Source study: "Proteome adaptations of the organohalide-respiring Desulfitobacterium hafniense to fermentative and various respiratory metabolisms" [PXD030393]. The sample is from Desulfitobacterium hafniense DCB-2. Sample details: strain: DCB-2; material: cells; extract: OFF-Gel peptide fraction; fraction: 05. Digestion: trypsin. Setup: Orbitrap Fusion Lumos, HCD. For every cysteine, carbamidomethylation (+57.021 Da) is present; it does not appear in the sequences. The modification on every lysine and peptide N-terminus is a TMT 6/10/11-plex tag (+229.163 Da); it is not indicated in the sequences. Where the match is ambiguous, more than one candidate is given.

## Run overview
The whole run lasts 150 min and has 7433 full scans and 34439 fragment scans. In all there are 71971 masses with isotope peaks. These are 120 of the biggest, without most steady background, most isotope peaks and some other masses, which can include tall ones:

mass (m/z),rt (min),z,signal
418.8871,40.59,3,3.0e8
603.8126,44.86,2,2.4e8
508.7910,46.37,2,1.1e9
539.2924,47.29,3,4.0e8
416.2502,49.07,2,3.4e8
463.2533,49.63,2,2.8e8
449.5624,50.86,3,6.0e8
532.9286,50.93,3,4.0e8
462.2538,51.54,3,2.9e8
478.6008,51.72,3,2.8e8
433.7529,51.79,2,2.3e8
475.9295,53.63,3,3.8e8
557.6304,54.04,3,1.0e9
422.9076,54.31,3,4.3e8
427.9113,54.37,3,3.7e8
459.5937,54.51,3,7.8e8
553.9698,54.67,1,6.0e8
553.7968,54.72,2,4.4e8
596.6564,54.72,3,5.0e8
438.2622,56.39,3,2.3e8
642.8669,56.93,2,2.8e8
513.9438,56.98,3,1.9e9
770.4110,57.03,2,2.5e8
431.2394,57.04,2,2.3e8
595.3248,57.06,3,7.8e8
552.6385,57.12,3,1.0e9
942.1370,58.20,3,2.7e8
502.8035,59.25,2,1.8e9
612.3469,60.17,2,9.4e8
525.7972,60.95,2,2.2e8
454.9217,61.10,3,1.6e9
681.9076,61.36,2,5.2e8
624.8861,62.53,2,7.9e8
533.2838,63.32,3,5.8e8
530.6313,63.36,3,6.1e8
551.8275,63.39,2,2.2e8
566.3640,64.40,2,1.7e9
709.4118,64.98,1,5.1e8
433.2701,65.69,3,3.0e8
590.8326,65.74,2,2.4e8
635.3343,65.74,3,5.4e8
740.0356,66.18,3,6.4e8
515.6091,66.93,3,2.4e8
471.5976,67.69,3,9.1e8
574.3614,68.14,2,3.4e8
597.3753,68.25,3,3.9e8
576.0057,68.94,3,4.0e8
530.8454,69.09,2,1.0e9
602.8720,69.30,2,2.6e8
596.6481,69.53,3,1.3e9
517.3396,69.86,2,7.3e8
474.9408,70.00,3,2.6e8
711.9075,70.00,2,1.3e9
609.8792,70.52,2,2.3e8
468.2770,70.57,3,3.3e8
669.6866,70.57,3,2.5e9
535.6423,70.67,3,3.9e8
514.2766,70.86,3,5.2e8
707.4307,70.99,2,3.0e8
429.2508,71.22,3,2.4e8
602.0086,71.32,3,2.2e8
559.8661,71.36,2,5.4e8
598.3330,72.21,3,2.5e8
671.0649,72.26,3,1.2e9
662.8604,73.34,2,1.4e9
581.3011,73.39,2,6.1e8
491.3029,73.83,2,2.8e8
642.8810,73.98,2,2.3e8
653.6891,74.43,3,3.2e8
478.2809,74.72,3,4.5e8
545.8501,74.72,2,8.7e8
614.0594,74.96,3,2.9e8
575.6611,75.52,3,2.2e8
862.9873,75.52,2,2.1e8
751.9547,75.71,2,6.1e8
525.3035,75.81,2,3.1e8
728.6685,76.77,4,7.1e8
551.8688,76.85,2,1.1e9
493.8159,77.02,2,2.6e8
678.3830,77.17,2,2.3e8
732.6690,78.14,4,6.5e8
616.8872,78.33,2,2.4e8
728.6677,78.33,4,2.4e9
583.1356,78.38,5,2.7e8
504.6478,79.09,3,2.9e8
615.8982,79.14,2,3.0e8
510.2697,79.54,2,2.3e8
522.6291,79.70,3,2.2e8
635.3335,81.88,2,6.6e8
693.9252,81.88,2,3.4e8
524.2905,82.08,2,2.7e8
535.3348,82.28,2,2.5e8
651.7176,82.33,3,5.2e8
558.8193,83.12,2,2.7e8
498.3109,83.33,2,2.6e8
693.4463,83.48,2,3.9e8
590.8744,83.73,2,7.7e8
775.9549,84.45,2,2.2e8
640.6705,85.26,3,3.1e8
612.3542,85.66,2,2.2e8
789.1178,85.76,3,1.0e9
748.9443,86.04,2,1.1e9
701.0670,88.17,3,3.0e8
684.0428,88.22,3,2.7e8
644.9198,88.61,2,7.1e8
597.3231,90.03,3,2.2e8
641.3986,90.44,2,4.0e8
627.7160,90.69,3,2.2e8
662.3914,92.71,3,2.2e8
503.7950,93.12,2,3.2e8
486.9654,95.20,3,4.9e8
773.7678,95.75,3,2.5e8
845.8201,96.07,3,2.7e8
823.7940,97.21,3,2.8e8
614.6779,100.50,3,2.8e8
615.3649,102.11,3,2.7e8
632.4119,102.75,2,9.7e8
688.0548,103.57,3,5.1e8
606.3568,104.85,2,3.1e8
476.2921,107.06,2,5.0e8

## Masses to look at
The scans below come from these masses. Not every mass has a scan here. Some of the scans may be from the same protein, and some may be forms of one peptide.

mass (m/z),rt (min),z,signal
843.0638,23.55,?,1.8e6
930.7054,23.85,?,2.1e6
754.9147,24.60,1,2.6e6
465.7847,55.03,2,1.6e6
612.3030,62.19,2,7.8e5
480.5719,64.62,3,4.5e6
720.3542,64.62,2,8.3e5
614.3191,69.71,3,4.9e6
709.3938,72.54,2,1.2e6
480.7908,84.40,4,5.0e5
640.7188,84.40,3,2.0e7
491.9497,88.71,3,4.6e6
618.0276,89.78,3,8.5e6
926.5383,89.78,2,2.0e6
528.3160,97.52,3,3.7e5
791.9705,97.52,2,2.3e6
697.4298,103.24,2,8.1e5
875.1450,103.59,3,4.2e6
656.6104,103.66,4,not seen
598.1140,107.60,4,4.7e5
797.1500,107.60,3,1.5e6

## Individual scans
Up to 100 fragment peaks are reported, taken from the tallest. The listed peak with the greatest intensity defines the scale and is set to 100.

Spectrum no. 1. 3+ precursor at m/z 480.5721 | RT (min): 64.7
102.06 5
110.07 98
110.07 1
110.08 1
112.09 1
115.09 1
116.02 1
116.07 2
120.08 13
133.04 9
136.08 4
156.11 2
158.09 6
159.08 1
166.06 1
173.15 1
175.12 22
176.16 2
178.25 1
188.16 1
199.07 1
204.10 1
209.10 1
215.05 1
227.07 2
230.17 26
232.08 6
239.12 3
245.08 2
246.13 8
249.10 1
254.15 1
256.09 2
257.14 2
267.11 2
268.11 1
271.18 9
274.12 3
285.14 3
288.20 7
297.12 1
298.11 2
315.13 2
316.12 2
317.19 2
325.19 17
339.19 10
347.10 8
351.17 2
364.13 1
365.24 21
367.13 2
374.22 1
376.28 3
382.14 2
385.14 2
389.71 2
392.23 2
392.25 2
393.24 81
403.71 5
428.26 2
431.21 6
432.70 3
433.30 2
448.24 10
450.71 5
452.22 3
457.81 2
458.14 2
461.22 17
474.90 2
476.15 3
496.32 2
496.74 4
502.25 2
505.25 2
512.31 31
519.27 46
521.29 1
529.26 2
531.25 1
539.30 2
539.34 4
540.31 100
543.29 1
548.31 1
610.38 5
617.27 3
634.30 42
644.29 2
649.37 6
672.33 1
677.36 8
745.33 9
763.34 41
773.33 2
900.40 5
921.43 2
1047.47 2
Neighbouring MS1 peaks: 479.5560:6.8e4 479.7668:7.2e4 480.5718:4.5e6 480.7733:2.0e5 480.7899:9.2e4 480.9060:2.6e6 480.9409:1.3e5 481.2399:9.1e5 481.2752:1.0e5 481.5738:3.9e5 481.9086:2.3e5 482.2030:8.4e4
Matches:
- YFHEDACIR, 0.99
From: SnoaL-like domain-containing protein (Dhaf_1132, B8FZW8)
Assigned peaks:
102.06 → immonium E
110.07 → immonium H
112.09 → immonium R-17
120.08 → immonium F
133.04 → immonium C(cam)
136.08 → immonium Y
158.09 → y1-17
175.12 → y1
227.07 → int. ED-18
230.17 → cleaved tag
232.08 → int. AC
239.12 → int. HE-28
245.08 → int. ED
246.13 → int. CI-28
249.10 → int. HE-18
257.14 → int. FH-28
267.11 → int. HE
271.18 → y2-17
274.12 → int. CI
285.14 → int. FH
288.20 → y2
298.11 → int. EDA-18
316.12 → int. EDA
339.19 → b3^2+
347.10 → int. DAC
364.13 → int. HED-18
365.24 → a1
382.14 → int. HED
393.24 → b1
403.71 → b4^2+
431.21 → y3-17
448.24 → y3
450.71 → y7^2+
452.22 → b5-18^2+
461.22 → b5^2+
476.15 → int. EDAC
496.74 → b6^2+
502.25 → y4-17
512.31 → a2
519.27 → y4
540.31 → b2
617.27 → y5-17
634.30 → y5
649.37 → a3
677.36 → b3
745.33 → y6-18
763.34 → y6
900.40 → y7
921.43 → b5
1047.47 → y8

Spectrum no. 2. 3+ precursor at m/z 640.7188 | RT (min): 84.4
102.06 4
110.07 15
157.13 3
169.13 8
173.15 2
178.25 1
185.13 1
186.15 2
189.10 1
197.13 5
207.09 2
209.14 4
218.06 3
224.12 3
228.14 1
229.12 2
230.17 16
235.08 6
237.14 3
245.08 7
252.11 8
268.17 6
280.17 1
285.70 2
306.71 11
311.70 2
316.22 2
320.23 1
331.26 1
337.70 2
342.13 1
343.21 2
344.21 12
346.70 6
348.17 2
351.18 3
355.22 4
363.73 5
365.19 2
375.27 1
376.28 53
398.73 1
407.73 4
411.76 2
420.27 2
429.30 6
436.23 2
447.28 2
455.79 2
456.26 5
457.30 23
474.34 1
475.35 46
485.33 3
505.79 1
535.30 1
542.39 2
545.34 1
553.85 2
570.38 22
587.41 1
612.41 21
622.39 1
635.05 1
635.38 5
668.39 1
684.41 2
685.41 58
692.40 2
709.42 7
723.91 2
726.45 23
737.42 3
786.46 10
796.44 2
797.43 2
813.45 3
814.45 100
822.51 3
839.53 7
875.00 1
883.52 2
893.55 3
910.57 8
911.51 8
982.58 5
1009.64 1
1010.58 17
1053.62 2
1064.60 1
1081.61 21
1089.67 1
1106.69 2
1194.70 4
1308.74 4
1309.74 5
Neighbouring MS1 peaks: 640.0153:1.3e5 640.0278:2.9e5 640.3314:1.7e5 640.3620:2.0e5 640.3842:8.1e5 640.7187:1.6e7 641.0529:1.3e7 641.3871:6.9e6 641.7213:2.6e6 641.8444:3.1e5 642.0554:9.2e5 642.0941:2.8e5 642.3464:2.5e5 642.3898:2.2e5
Matches:
- NLIDEPVAINHVK, 0.99
From: Hydrogenase, Fe-only (Dhaf_2037, B8FRF9)
Assigned peaks:
102.06 → immonium E
110.07 → immonium H
157.13 → int. AI-28
169.13 → int. PV-28
185.13 → int. AI
197.13 → int. PV
209.14 → int. HV-28
224.12 → int. NH-28
228.14 → int. IN
229.12 → int. ID
230.17 → cleaved tag
237.14 → int. HV
245.08 → int. DE
252.11 → int. NH
268.17 → int. PVA
306.71 → y3^2+
316.22 → a1
342.13 → int. DEP
344.21 → b1
351.18 → int. NHV
355.22 → y4-17^2+
363.73 → y4^2+
365.19 → int. INH
376.28 → y1
411.76 → y5-17^2+
420.27 → y5^2+
429.30 → a2
436.23 → int. AINH
447.28 → y6-17^2+
455.79 → y6^2+
457.30 → b2
475.35 → y2
542.39 → a3
545.34 → y8-17^2+
553.85 → y8^2+
570.38 → b3
612.41 → y3
635.05 → p-17^3+
668.39 → b4-17
685.41 → b4
709.42 → y4-17
726.45 → y4
786.46 → a5
796.44 → b5-18
797.43 → b5-17
814.45 → b5
822.51 → y5-17
839.53 → y5
883.52 → a6
893.55 → y6-17
910.57 → y6
911.51 → b6
982.58 → a7
1009.64 → y7
1010.58 → b7
1053.62 → a8
1081.61 → b8
1089.67 → y8-17
1106.69 → y8
1194.70 → b9
1308.74 → b10
1309.74 → b10 M+1

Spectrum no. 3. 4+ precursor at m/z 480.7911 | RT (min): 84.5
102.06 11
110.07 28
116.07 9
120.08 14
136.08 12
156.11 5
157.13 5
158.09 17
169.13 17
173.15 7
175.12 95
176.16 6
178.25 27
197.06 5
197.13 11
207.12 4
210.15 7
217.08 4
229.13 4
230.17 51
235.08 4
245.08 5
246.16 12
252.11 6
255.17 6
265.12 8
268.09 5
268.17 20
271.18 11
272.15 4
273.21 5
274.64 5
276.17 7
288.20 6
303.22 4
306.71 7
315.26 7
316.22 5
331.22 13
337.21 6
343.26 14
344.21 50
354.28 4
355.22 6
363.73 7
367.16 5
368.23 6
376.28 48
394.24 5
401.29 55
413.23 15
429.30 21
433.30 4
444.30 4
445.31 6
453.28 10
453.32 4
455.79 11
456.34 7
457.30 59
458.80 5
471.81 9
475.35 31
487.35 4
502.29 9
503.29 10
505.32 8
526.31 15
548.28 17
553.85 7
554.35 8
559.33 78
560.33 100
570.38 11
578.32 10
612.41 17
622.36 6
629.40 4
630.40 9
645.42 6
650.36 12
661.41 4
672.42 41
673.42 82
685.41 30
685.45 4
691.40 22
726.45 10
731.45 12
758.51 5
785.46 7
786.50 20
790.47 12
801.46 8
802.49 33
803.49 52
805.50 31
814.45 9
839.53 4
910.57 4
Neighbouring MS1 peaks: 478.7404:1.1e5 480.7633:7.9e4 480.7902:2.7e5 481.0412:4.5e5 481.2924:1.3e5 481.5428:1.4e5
The same neutral mass as scan 2, in a different charge state and at about the same time. The peaks in common include that scan's y3, y3^2+, y4, y4^2+, y5, y6, y6^2+ and y8^2+.
Matches:
- NLIDEPVAINHVK, 0.99
From: Hydrogenase, Fe-only (Dhaf_2037, B8FRF9)
Assigned peaks:
102.06 → immonium E
110.07 → immonium H
230.17 → cleaved tag
268.17 → int. PVA
306.71 → y3^2+
316.22 → a1
344.21 → b1
355.22 → y4-17^2+
363.73 → y4^2+
376.28 → y1
429.30 → a2
455.79 → y6^2+
457.30 → b2
475.35 → y2
505.32 → y7^2+
526.31 → y12^3+
553.85 → y8^2+
554.35 → y8^2+ M+1
570.38 → b3
612.41 → y3
685.41 → b4
726.45 → y4
814.45 → b5
839.53 → y5
910.57 → y6

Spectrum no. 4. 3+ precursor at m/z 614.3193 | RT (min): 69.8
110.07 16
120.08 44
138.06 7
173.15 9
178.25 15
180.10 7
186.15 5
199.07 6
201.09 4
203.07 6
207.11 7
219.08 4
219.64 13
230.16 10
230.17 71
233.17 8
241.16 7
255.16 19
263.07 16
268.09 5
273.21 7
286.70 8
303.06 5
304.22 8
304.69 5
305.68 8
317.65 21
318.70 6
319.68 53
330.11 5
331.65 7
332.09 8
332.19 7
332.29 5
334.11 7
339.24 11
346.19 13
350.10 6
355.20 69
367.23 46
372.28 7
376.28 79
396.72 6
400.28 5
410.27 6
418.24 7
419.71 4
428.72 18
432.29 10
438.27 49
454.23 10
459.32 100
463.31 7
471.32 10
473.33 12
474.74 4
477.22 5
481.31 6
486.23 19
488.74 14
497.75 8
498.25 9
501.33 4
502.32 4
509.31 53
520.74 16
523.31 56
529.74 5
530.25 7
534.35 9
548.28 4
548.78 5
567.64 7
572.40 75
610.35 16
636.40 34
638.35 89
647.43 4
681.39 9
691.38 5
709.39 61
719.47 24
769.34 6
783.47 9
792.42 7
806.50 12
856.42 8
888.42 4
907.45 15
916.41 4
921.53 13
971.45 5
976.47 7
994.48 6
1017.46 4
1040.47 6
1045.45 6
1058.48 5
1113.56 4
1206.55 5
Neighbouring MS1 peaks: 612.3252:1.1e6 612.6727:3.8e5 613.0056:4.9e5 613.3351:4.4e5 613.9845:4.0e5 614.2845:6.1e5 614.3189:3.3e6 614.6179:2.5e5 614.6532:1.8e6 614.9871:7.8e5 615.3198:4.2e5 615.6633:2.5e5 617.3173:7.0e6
Matches:
- HAAEAM[+15.9949]DSFLM[+15.9949]K, 0.99
From: Hydrogenase, Fe-only (Dhaf_2037, B8FRF9)
Assigned peaks:
110.07 → immonium H
120.08 → immonium F
201.09 → int. AE
203.07 → int. DS
219.08 → int. AM[+15.9949]
219.64 → b2^2+
230.17 → cleaved tag
255.16 → b3^2+
263.07 → int. M[+15.9949]D
286.70 → y3-64^2+
318.70 → y3^2+
319.68 → b4^2+
332.09 → int. M[+15.9949]DS-18
334.11 → int. AM[+15.9949]D
339.24 → a1
346.19 → b5-18^2+
350.10 → int. M[+15.9949]DS
355.20 → b5^2+
367.23 → b1
376.28 → y1
410.27 → a2
419.71 → b6-18^2+
428.72 → b6^2+
438.27 → b2
459.32 → y2-64
477.22 → b7-18^2+
481.31 → a3
486.23 → b7^2+
509.31 → b3
520.74 → b8-18^2+
523.31 → y2
529.74 → b8^2+
530.25 → b8^2+ M+1
572.40 → y3-64
610.35 → a4
636.40 → y3
638.35 → b4
681.39 → a5
691.38 → b5-18
709.39 → b5
719.47 → y4-64
783.47 → y4
792.42 → b6-64
806.50 → y5-64
856.42 → b6
907.45 → b7-64
921.53 → y6-64
971.45 → b7
994.48 → b8-64
1040.47 → b8-18
1058.48 → b8

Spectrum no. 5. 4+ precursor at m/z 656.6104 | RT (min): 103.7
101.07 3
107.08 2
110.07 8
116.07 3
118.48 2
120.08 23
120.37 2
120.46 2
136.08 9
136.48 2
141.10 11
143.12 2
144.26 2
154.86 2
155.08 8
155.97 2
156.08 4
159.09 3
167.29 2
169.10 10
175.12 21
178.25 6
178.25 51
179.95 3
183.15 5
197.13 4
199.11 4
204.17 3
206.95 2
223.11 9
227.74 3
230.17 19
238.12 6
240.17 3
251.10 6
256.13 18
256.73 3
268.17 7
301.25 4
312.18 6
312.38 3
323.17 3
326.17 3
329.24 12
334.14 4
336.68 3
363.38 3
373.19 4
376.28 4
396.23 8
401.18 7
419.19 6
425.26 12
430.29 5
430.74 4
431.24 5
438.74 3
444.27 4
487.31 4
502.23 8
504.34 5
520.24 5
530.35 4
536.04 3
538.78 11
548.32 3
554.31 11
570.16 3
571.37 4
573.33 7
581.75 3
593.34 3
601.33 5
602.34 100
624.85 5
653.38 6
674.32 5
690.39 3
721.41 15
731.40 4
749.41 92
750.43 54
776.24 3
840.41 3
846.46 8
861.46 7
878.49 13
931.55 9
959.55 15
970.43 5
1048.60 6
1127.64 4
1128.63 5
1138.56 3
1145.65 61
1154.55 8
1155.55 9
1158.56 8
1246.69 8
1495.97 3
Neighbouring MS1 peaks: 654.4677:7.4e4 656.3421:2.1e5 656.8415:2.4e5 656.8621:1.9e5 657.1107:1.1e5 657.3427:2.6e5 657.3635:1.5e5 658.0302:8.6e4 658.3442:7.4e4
Matches:
- VTGDFPLPASYTPGIQPVELHR, 0.99
From: FAD dependent oxidoreductase (Dhaf_0834, B8FX11)
Assigned peaks:
101.07 → immonium Q
110.07 → immonium H
120.08 → immonium F
136.08 → immonium Y
141.10 → int. PA-28
155.08 → int. PG
169.10 → int. PA
175.12 → y1
197.13 → int. PV
199.11 → int. TP
223.11 → int. SY-28
230.17 → cleaved tag
238.12 → int. PAS-18
251.10 → int. SY
256.13 → int. PAS
268.17 → int. PGI
301.25 → a1
312.18 → y2
326.17 → int. PVE
329.24 → b1
396.23 → int. PGIQ
419.19 → int. PASY
425.26 → y3
430.29 → b2
430.74 → y7-18^2+
431.24 → y7-17^2+
487.31 → b3
520.24 → int. PASYT
554.31 → y4
573.33 → y10^2+
602.34 → b4
653.38 → y5
721.41 → a5
731.40 → b5-18
749.41 → b5
750.43 → y6
846.46 → b6
861.46 → y7-17
878.49 → y7
931.55 → a7
959.55 → b7
1048.60 → y9
1127.64 → b9
1128.63 → y10-17
1145.65 → y10
1246.69 → y11

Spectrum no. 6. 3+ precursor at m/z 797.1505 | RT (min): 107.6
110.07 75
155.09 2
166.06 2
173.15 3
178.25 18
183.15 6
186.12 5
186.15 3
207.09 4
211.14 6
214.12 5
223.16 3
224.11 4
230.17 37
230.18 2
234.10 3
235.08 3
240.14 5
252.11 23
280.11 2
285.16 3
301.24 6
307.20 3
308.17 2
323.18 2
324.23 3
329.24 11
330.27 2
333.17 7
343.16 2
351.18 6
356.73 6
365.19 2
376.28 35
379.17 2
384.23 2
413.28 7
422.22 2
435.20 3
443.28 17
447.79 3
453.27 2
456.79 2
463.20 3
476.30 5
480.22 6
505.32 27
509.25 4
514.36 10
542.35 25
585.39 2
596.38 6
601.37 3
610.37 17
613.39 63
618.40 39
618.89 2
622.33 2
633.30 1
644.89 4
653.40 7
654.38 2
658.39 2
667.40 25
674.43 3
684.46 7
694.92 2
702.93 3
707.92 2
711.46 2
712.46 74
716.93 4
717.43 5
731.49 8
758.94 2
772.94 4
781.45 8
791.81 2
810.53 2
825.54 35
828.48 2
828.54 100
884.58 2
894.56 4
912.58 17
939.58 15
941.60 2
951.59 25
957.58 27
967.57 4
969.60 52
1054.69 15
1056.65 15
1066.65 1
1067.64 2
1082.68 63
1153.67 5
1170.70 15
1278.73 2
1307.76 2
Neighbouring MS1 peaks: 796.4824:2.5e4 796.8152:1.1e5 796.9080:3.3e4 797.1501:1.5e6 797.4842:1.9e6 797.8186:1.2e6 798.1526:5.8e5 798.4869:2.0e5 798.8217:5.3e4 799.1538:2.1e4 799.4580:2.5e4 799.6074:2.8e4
Matches:
- VNVAVISGLHNVEPILEK, 0.99
From: Hydrogenase, Fe-only (Dhaf_2037, B8FRF9)
Assigned peaks:
110.07 → immonium H
183.15 → int. PI-28
186.12 → int. NV-28
211.14 → int. PI
214.12 → int. NV
224.11 → int. HN-28
230.17 → cleaved tag
252.11 → int. HN
285.16 → int. NVA
301.24 → a1
308.17 → int. GLH
324.23 → int. PIL
329.24 → b1
343.16 → int. NVE
351.18 → int. HNV
365.19 → int. LHN
376.28 → y1
384.23 → int. NVAV
422.22 → int. GLHN
443.28 → b2
453.27 → int. EPIL
480.22 → int. HNVE
505.32 → y2
514.36 → a3
542.35 → b3
585.39 → a4
610.37 → b10^2+
613.39 → b4
618.40 → y3
654.38 → y9^2+
658.39 → b11-18^2+
667.40 → b11^2+
684.46 → a5
707.92 → b12-18^2+
712.46 → b5
716.93 → b12^2+
717.43 → b12^2+ M+1
731.49 → y4
772.94 → b13-17^2+
781.45 → b13^2+
810.53 → y5-18
825.54 → b6
828.54 → y5
884.58 → a7
894.56 → b7-18
912.58 → b7
939.58 → y6-18
941.60 → a8
951.59 → b8-18
957.58 → y6
969.60 → b8
1054.69 → a9
1056.65 → y7
1082.68 → b9
1153.67 → y8-17
1170.70 → y8
1307.76 → y9

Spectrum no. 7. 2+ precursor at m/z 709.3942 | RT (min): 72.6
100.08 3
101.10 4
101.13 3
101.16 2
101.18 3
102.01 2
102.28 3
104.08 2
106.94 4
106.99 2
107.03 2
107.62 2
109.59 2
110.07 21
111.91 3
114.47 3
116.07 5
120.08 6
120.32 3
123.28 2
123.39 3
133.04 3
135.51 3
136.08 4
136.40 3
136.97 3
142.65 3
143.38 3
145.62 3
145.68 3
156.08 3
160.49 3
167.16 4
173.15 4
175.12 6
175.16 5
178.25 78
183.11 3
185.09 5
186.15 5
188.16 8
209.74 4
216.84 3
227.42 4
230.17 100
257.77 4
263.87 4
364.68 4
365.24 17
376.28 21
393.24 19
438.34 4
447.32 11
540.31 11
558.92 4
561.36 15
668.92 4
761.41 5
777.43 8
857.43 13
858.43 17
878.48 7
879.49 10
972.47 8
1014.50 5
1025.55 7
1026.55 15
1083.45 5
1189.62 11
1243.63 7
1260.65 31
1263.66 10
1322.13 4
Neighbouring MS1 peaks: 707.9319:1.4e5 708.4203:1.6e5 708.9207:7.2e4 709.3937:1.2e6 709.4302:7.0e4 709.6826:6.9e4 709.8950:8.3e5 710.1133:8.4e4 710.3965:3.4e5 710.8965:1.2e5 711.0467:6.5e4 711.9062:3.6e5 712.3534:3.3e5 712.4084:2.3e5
Matches:
- YFTTDNAK, 0.99
From: Secretion protein HlyD family protein (Dhaf_2016, B8FRD8)
Assigned peaks:
120.08 → immonium F
136.08 → immonium Y
230.17 → cleaved tag
365.24 → a1
376.28 → y1
393.24 → b1
447.32 → y2
540.31 → b2
561.36 → y3
777.43 → y5
857.43 → b5
878.48 → y6
1025.55 → y7

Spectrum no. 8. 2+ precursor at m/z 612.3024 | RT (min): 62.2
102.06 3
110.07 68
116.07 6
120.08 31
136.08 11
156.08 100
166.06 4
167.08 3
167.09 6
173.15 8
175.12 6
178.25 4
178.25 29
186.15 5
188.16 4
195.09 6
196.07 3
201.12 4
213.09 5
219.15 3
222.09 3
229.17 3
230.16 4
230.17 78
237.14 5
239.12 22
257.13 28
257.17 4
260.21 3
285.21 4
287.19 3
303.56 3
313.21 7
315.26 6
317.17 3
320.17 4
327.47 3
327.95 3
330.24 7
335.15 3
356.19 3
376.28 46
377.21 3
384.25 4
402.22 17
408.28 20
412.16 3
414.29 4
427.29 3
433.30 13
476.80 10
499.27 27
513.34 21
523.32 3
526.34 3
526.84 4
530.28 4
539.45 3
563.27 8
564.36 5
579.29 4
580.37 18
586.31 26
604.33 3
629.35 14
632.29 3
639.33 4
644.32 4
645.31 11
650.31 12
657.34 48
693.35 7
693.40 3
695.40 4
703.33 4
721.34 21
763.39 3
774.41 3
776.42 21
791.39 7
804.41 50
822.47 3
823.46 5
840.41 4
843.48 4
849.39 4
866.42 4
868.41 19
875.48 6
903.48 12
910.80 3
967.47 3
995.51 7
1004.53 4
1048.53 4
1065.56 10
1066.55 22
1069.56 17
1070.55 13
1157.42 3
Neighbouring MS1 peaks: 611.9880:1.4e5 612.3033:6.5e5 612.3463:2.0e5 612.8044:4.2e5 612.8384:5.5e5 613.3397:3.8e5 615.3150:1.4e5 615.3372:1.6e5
Matches:
- M[+15.9949]ADSAFVTH, 0.99
From: Hydrogenase, Fe-only (Dhaf_2037, B8FRF9)
Assigned peaks:
110.07 → immonium H
120.08 → immonium F
156.08 → y1
230.17 → cleaved tag
239.12 → y2-18
257.13 → y2
356.19 → y3
377.21 → b1
384.25 → b2-64
499.27 → b3-64
563.27 → b3
586.31 → b4-64
632.29 → b4-18
650.31 → b4
657.34 → b5-64
693.35 → a5
703.33 → b5-18
721.34 → b5
804.41 → b6-64
840.41 → a6
868.41 → b6
903.48 → b7-64
967.47 → b7
1004.53 → b8-64

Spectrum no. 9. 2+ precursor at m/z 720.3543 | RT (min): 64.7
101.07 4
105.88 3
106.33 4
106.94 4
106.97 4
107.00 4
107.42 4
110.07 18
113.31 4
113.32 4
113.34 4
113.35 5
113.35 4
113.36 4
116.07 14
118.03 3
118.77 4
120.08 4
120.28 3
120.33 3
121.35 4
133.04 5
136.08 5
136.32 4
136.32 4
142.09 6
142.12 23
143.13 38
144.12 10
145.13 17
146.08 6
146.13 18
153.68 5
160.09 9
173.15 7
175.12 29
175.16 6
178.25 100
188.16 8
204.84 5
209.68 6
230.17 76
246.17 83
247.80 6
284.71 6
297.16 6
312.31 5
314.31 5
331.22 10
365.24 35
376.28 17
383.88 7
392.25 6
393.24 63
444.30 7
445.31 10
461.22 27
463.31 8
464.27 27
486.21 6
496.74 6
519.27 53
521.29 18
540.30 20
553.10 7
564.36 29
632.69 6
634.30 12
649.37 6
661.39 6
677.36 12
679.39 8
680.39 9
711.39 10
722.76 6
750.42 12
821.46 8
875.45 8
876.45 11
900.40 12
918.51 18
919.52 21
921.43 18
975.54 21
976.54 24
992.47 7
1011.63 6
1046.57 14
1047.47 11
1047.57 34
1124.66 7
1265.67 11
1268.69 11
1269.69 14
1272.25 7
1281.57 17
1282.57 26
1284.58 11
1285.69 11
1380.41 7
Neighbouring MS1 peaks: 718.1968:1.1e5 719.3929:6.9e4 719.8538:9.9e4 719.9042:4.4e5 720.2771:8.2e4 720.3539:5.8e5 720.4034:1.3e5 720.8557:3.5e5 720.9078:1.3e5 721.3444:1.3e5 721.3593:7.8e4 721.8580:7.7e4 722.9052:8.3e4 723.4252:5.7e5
Same neutral mass as scan 1, in a different charge state and at about the same time. Shared peaks include that scan's b5, b5^2+, b6^2+, y1, y4, y5, y7 and y8.
Matches:
- YFHEDACIR, 0.99
From: SnoaL-like domain-containing protein (Dhaf_1132, B8FZW8)
Assigned peaks:
110.07 → immonium H
120.08 → immonium F
133.04 → immonium C(cam)
136.08 → immonium Y
175.12 → y1
230.17 → cleaved tag
365.24 → a1
393.24 → b1
461.22 → b5^2+
496.74 → b6^2+
519.27 → y4
540.30 → b2
634.30 → y5
649.37 → a3
677.36 → b3
900.40 → y7
921.43 → b5
992.47 → b6
1047.47 → y8

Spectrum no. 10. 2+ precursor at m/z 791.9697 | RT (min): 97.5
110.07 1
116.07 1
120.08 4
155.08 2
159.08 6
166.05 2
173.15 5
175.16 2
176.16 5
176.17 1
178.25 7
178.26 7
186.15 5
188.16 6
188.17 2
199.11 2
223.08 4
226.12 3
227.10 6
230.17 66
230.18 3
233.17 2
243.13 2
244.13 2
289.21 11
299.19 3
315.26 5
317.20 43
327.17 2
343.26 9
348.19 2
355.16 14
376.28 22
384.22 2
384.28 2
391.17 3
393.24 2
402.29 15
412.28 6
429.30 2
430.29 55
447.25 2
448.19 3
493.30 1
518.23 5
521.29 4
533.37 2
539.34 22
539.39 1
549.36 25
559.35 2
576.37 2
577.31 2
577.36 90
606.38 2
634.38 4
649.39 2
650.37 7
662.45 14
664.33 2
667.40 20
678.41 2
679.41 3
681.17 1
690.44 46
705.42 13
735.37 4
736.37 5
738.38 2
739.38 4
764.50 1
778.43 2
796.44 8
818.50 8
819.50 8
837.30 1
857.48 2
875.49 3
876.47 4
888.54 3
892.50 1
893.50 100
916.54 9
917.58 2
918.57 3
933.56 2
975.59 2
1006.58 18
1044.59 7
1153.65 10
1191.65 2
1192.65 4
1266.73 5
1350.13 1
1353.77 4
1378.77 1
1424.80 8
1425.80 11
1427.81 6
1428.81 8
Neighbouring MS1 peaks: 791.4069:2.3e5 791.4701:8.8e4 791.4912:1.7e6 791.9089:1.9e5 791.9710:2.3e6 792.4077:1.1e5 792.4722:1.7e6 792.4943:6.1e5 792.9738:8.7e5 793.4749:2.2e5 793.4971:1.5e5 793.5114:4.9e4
Matches:
- SLFLPEQYK, 0.99
From: O-antigen polymerase (Dhaf_4478, B8FWI1)
Assigned peaks:
120.08 → immonium F
199.11 → int. PE-28
227.10 → int. PE
230.17 → cleaved tag
289.21 → a1
317.20 → b1
355.16 → int. PEQ
376.28 → y1
402.29 → a2
412.28 → b2-18
430.29 → b2
447.25 → y5^2+
518.23 → int. PEQY
539.34 → y2
549.36 → a3
559.35 → b3-18
577.36 → b3
649.39 → y3-18
650.37 → y3-17
662.45 → a4
667.40 → y3
690.44 → b4
778.43 → y4-18
796.44 → y4
875.49 → y5-18
876.47 → y5-17
888.54 → a6
893.50 → y5
916.54 → b6
1006.58 → y6
1044.59 → b7
1153.65 → y7
1266.73 → y8

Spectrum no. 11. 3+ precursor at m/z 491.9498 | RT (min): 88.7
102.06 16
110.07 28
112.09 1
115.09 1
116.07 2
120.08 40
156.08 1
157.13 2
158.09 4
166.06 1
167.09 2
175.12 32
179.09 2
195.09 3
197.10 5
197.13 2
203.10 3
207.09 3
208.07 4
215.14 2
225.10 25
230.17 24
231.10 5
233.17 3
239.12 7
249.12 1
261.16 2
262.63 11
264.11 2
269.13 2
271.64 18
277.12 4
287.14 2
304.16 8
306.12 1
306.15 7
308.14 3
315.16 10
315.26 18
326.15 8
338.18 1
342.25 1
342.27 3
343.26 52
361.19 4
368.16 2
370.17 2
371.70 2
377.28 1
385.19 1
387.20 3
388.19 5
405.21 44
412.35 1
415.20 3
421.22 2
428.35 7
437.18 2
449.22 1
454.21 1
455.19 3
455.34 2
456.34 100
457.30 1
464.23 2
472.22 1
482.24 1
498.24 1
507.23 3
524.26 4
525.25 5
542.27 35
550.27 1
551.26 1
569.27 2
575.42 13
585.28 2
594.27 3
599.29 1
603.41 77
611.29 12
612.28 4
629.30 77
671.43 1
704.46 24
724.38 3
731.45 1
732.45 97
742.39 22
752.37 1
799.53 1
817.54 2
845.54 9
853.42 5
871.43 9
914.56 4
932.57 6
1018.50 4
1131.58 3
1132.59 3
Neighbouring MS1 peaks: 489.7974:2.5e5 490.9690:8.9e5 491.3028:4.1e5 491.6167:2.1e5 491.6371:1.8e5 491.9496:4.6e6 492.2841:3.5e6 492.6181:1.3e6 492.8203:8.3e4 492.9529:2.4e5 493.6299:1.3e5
Matches:
- ILFEISHTER, 0.99
From: Plasmid stabilization system (Dhaf_3697, B8FR26)
Assigned peaks:
102.06 → immonium E
110.07 → immonium H
112.09 → immonium R-17
120.08 → immonium F
158.09 → y1-17
175.12 → y1
197.10 → int. SH-28
203.10 → int. TE-28
207.09 → int. SH-18
225.10 → int. SH
230.17 → cleaved tag
231.10 → int. TE
233.17 → int. LF-28
239.12 → int. HT
249.12 → int. FE-28
261.16 → int. LF
262.63 → y4-18^2+
271.64 → y4^2+
277.12 → int. FE
287.14 → y2-17
304.16 → y2
306.15 → y5-18^2+
308.14 → int. SHT-18
315.16 → y5^2+
315.26 → a1
326.15 → int. SHT
338.18 → int. ISH
343.26 → b1
368.16 → int. HTE
371.70 → y6^2+
387.20 → y3-18
388.19 → y3-17
405.21 → y3
428.35 → a2
455.19 → int. SHTE
456.34 → b2
524.26 → y4-18
525.25 → y4-17
542.27 → y4
575.42 → a3
603.41 → b3
611.29 → y5-18
612.28 → y5-17
629.30 → y5
704.46 → a4
724.38 → y6-18
732.45 → b4
742.39 → y6
817.54 → a5
845.54 → b5
853.42 → y7-18
871.43 → y7
914.56 → b6-18
932.57 → b6
1018.50 → y8
1131.58 → y9
1132.59 → y9 M+1

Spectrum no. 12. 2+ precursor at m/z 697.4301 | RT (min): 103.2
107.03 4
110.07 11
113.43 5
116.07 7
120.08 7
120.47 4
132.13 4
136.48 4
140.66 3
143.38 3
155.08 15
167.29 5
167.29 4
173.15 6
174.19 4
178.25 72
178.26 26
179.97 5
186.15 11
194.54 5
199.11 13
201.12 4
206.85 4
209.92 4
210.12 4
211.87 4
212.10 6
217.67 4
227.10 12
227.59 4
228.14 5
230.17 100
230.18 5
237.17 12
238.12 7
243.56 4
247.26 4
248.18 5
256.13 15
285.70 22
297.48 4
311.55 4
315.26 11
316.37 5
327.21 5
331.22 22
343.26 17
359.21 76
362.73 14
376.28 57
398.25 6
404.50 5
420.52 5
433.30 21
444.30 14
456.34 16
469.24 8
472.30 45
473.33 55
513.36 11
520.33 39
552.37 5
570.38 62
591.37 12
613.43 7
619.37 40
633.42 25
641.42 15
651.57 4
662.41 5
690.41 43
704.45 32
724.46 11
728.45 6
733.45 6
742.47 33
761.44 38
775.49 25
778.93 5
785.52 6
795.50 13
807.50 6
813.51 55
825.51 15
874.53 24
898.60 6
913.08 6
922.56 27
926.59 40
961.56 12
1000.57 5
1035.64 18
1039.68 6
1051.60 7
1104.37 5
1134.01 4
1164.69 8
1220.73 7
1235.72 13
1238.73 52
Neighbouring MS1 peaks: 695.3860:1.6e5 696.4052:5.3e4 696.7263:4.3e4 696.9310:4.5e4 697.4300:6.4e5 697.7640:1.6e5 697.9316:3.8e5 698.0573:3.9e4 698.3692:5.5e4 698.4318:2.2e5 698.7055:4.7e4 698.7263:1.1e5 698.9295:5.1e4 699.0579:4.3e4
Matches:
- ELFAALSGK, 0.99
From: Hydrogenase, Fe-only (Dhaf_2037, B8FRF9)
Assigned peaks:
120.08 → immonium F
230.17 → cleaved tag
331.22 → a1
359.21 → b1
376.28 → y1
433.30 → y2
444.30 → a2
472.30 → b2
520.33 → y3
591.37 → a3
619.37 → b3
633.42 → y4
662.41 → a4
690.41 → b4
704.45 → y5
733.45 → a5
761.44 → b5
775.49 → y6
874.53 → b6
922.56 → y7
961.56 → b7
1000.57 → b8-18
1035.64 → y8

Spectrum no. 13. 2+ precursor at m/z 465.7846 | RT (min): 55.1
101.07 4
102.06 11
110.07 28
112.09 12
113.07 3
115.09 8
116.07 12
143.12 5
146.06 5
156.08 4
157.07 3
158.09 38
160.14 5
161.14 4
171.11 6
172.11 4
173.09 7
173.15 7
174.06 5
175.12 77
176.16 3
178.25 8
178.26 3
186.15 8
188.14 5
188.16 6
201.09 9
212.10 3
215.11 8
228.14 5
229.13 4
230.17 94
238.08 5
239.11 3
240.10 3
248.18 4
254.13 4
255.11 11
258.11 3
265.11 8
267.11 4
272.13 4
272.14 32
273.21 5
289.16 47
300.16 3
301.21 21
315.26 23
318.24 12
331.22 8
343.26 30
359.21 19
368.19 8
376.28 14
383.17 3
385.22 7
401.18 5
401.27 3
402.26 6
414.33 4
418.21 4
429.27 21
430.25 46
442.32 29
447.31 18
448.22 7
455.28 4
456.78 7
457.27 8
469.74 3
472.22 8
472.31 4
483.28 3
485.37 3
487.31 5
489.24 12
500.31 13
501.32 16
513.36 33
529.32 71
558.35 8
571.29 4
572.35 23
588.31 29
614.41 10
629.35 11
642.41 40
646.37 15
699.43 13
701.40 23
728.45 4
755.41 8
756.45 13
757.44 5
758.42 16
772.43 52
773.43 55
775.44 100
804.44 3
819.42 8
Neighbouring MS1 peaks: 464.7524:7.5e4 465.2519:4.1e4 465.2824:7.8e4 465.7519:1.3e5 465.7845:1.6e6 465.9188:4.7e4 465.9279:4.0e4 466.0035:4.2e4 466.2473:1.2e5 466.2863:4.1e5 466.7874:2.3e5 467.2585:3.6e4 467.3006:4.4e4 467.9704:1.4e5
Matches:
- IVAEGGR, 0.99
From: Hydrogenase, Fe-only (Dhaf_2037, B8FRF9)
Assigned peaks:
102.06 → immonium E
112.09 → immonium R-17
158.09 → y1-17
175.12 → y1
215.11 → y2-17
230.17 → cleaved tag
240.10 → int. AEG-18
258.11 → int. AEG
272.14 → y3-17
289.16 → y3
300.16 → int. VAE
315.26 → a1
343.26 → b1
401.18 → y4-17
414.33 → a2
418.21 → y4
442.32 → b2
456.78 → p-18^2+
457.27 → p-17^2+
472.22 → y5-17
485.37 → a3
489.24 → y5
513.36 → b3
571.29 → y6-17
588.31 → y6
614.41 → a4
642.41 → b4
699.43 → b5
728.45 → a6
756.45 → b6

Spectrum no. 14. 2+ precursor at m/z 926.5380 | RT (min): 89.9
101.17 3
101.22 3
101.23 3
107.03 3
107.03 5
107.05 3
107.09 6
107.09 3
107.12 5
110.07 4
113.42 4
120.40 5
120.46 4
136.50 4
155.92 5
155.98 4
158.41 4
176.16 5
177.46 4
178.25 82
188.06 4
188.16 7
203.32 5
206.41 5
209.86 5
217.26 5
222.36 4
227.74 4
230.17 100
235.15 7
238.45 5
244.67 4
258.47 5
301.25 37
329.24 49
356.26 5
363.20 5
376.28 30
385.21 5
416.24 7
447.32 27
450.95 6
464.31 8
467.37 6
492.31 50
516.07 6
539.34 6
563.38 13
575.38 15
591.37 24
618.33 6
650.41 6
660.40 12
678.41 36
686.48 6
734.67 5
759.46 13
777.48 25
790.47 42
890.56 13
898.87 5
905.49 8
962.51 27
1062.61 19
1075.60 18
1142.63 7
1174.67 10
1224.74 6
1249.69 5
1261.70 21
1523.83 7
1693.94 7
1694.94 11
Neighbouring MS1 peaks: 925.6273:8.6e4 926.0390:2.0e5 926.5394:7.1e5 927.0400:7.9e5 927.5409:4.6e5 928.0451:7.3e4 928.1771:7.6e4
Matches:
- VYVSVLGDSQQAK, 0.99
From: Ribosome-binding factor A (rbfA, B8FR05)
Assigned peaks:
230.17 → cleaved tag
301.25 → a1
329.24 → b1
376.28 → y1
385.21 → int. VLGD
447.32 → y2
464.31 → a2
492.31 → b2
563.38 → a3
575.38 → y3
591.37 → b3
650.41 → a4
660.40 → b4-18
678.41 → b4
759.46 → b5-18
777.48 → b5
790.47 → y5
890.56 → b6
905.49 → y6
962.51 → y7
1062.61 → b8
1075.60 → y8
1174.67 → y9
1261.70 → y10
1523.83 → y12

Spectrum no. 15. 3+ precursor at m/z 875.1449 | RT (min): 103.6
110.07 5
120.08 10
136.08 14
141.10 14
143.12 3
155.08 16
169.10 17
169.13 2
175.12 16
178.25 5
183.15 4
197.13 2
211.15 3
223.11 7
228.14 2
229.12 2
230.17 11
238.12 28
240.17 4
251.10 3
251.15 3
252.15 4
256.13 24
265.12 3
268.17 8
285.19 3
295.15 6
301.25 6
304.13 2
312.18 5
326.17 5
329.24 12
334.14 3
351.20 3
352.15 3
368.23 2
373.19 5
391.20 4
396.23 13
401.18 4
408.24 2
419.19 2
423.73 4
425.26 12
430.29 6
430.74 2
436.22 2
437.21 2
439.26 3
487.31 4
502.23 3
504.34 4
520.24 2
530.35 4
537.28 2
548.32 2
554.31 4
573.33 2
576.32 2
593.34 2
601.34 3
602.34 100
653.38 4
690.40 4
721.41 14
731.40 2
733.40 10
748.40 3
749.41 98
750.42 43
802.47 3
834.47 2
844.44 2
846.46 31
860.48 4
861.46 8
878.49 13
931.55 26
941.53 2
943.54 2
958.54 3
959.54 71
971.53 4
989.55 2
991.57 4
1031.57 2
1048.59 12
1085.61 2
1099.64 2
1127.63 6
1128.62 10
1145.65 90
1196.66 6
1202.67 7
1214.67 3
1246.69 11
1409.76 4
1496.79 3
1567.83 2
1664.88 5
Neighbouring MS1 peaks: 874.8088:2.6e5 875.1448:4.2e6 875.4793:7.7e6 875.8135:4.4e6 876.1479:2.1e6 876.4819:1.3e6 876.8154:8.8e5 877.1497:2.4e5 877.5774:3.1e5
The same neutral mass as scan 5, in a different charge state and at about the same time. Shared peaks include that scan's y4, y5, y6, y7, y9, y10, y10^2+ and y11.
Matches:
- VTGDFPLPASYTPGIQPVELHR, 0.99
From: FAD dependent oxidoreductase (Dhaf_0834, B8FX11)
Assigned peaks:
110.07 → immonium H
120.08 → immonium F
136.08 → immonium Y
141.10 → int. PA-28
155.08 → int. PG
169.10 → int. PA
169.13 → int. PV-28
175.12 → y1
183.15 → int. PL-28
197.13 → int. PV
211.15 → int. PL
223.11 → int. SY-28
229.12 → int. VE
230.17 → cleaved tag
238.12 → int. PAS-18
251.10 → int. SY
251.15 → int. LH
256.13 → int. PAS
265.12 → int. YT
268.17 → int. PGI
295.15 → y2-17
301.25 → a1
312.18 → y2
326.17 → int. PVE
329.24 → b1
334.14 → int. SYT-18
352.15 → int. SYT
396.23 → int. PGIQ
408.24 → y3-17
419.19 → int. PASY
425.26 → y3
430.29 → b2
430.74 → y7-18^2+
439.26 → int. PVEL
487.31 → b3
520.24 → int. PASYT
537.28 → y4-17
554.31 → y4
573.33 → y10^2+
576.32 → int. PVELH
602.34 → b4
653.38 → y5
721.41 → a5
731.40 → b5-18
733.40 → y6-17
749.41 → b5
750.42 → y6
846.46 → b6
860.48 → y7-18
861.46 → y7-17
878.49 → y7
931.55 → a7
941.53 → b7-18
959.54 → b7
991.57 → y8
1031.57 → y9-17
1048.59 → y9
1099.64 → a9
1127.63 → b9
1128.62 → y10-17
1145.65 → y10
1196.66 → b10-18
1214.67 → b10
1246.69 → y11
1409.76 → y12
1496.79 → y13
1567.83 → y14
1664.88 → y15

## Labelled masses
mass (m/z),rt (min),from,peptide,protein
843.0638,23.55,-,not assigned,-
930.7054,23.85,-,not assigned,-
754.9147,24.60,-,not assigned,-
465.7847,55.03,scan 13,IVAEGGR,"Hydrogenase, Fe-only (B8FRF9)"
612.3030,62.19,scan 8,M[+15.9949]ADSAFVTH,"Hydrogenase, Fe-only (B8FRF9)"
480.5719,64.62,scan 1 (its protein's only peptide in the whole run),YFHEDACIR,SnoaL-like domain-containing protein (B8FZW8) (rests on one peptide)
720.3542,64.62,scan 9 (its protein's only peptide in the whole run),YFHEDACIR,SnoaL-like domain-containing protein (B8FZW8) (rests on one peptide)
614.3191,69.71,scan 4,HAAEAM[+15.9949]DSFLM[+15.9949]K,"Hydrogenase, Fe-only (B8FRF9)"
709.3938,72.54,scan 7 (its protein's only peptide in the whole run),YFTTDNAK,Secretion protein HlyD family protein (B8FRD8) (rests on one peptide)
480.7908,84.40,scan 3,NLIDEPVAINHVK,"Hydrogenase, Fe-only (B8FRF9)"
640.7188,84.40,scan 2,NLIDEPVAINHVK,"Hydrogenase, Fe-only (B8FRF9)"
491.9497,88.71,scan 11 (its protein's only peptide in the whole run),ILFEISHTER,Plasmid stabilization system (B8FR26) (rests on one peptide)
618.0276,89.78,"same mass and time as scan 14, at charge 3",VYVSVLGDSQQAK,rbfA
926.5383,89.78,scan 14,VYVSVLGDSQQAK,rbfA
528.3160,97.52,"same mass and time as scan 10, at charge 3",SLFLPEQYK,O-antigen polymerase (B8FWI1)
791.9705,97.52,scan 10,SLFLPEQYK,O-antigen polymerase (B8FWI1)
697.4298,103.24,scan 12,ELFAALSGK,"Hydrogenase, Fe-only (B8FRF9)"
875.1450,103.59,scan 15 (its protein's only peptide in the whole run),VTGDFPLPASYTPGIQPVELHR,FAD dependent oxidoreductase (B8FX11) (rests on one peptide)
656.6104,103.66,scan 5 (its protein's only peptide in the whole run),VTGDFPLPASYTPGIQPVELHR,FAD dependent oxidoreductase (B8FX11) (rests on one peptide)
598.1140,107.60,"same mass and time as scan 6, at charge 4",VNVAVISGLHNVEPILEK,"Hydrogenase, Fe-only (B8FRF9)"
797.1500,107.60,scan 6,VNVAVISGLHNVEPILEK,"Hydrogenase, Fe-only (B8FRF9)"

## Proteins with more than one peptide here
- Scans 2, 3, 4, 6, 8, 12 and 13: 6 peptides of Hydrogenase, Fe-only (Dhaf_2037, B8FRF9). These scans cover residues 167-179, 396-402, 501-512, 948-965, 1065-1073 and 1090-1098 of its 1150 residues.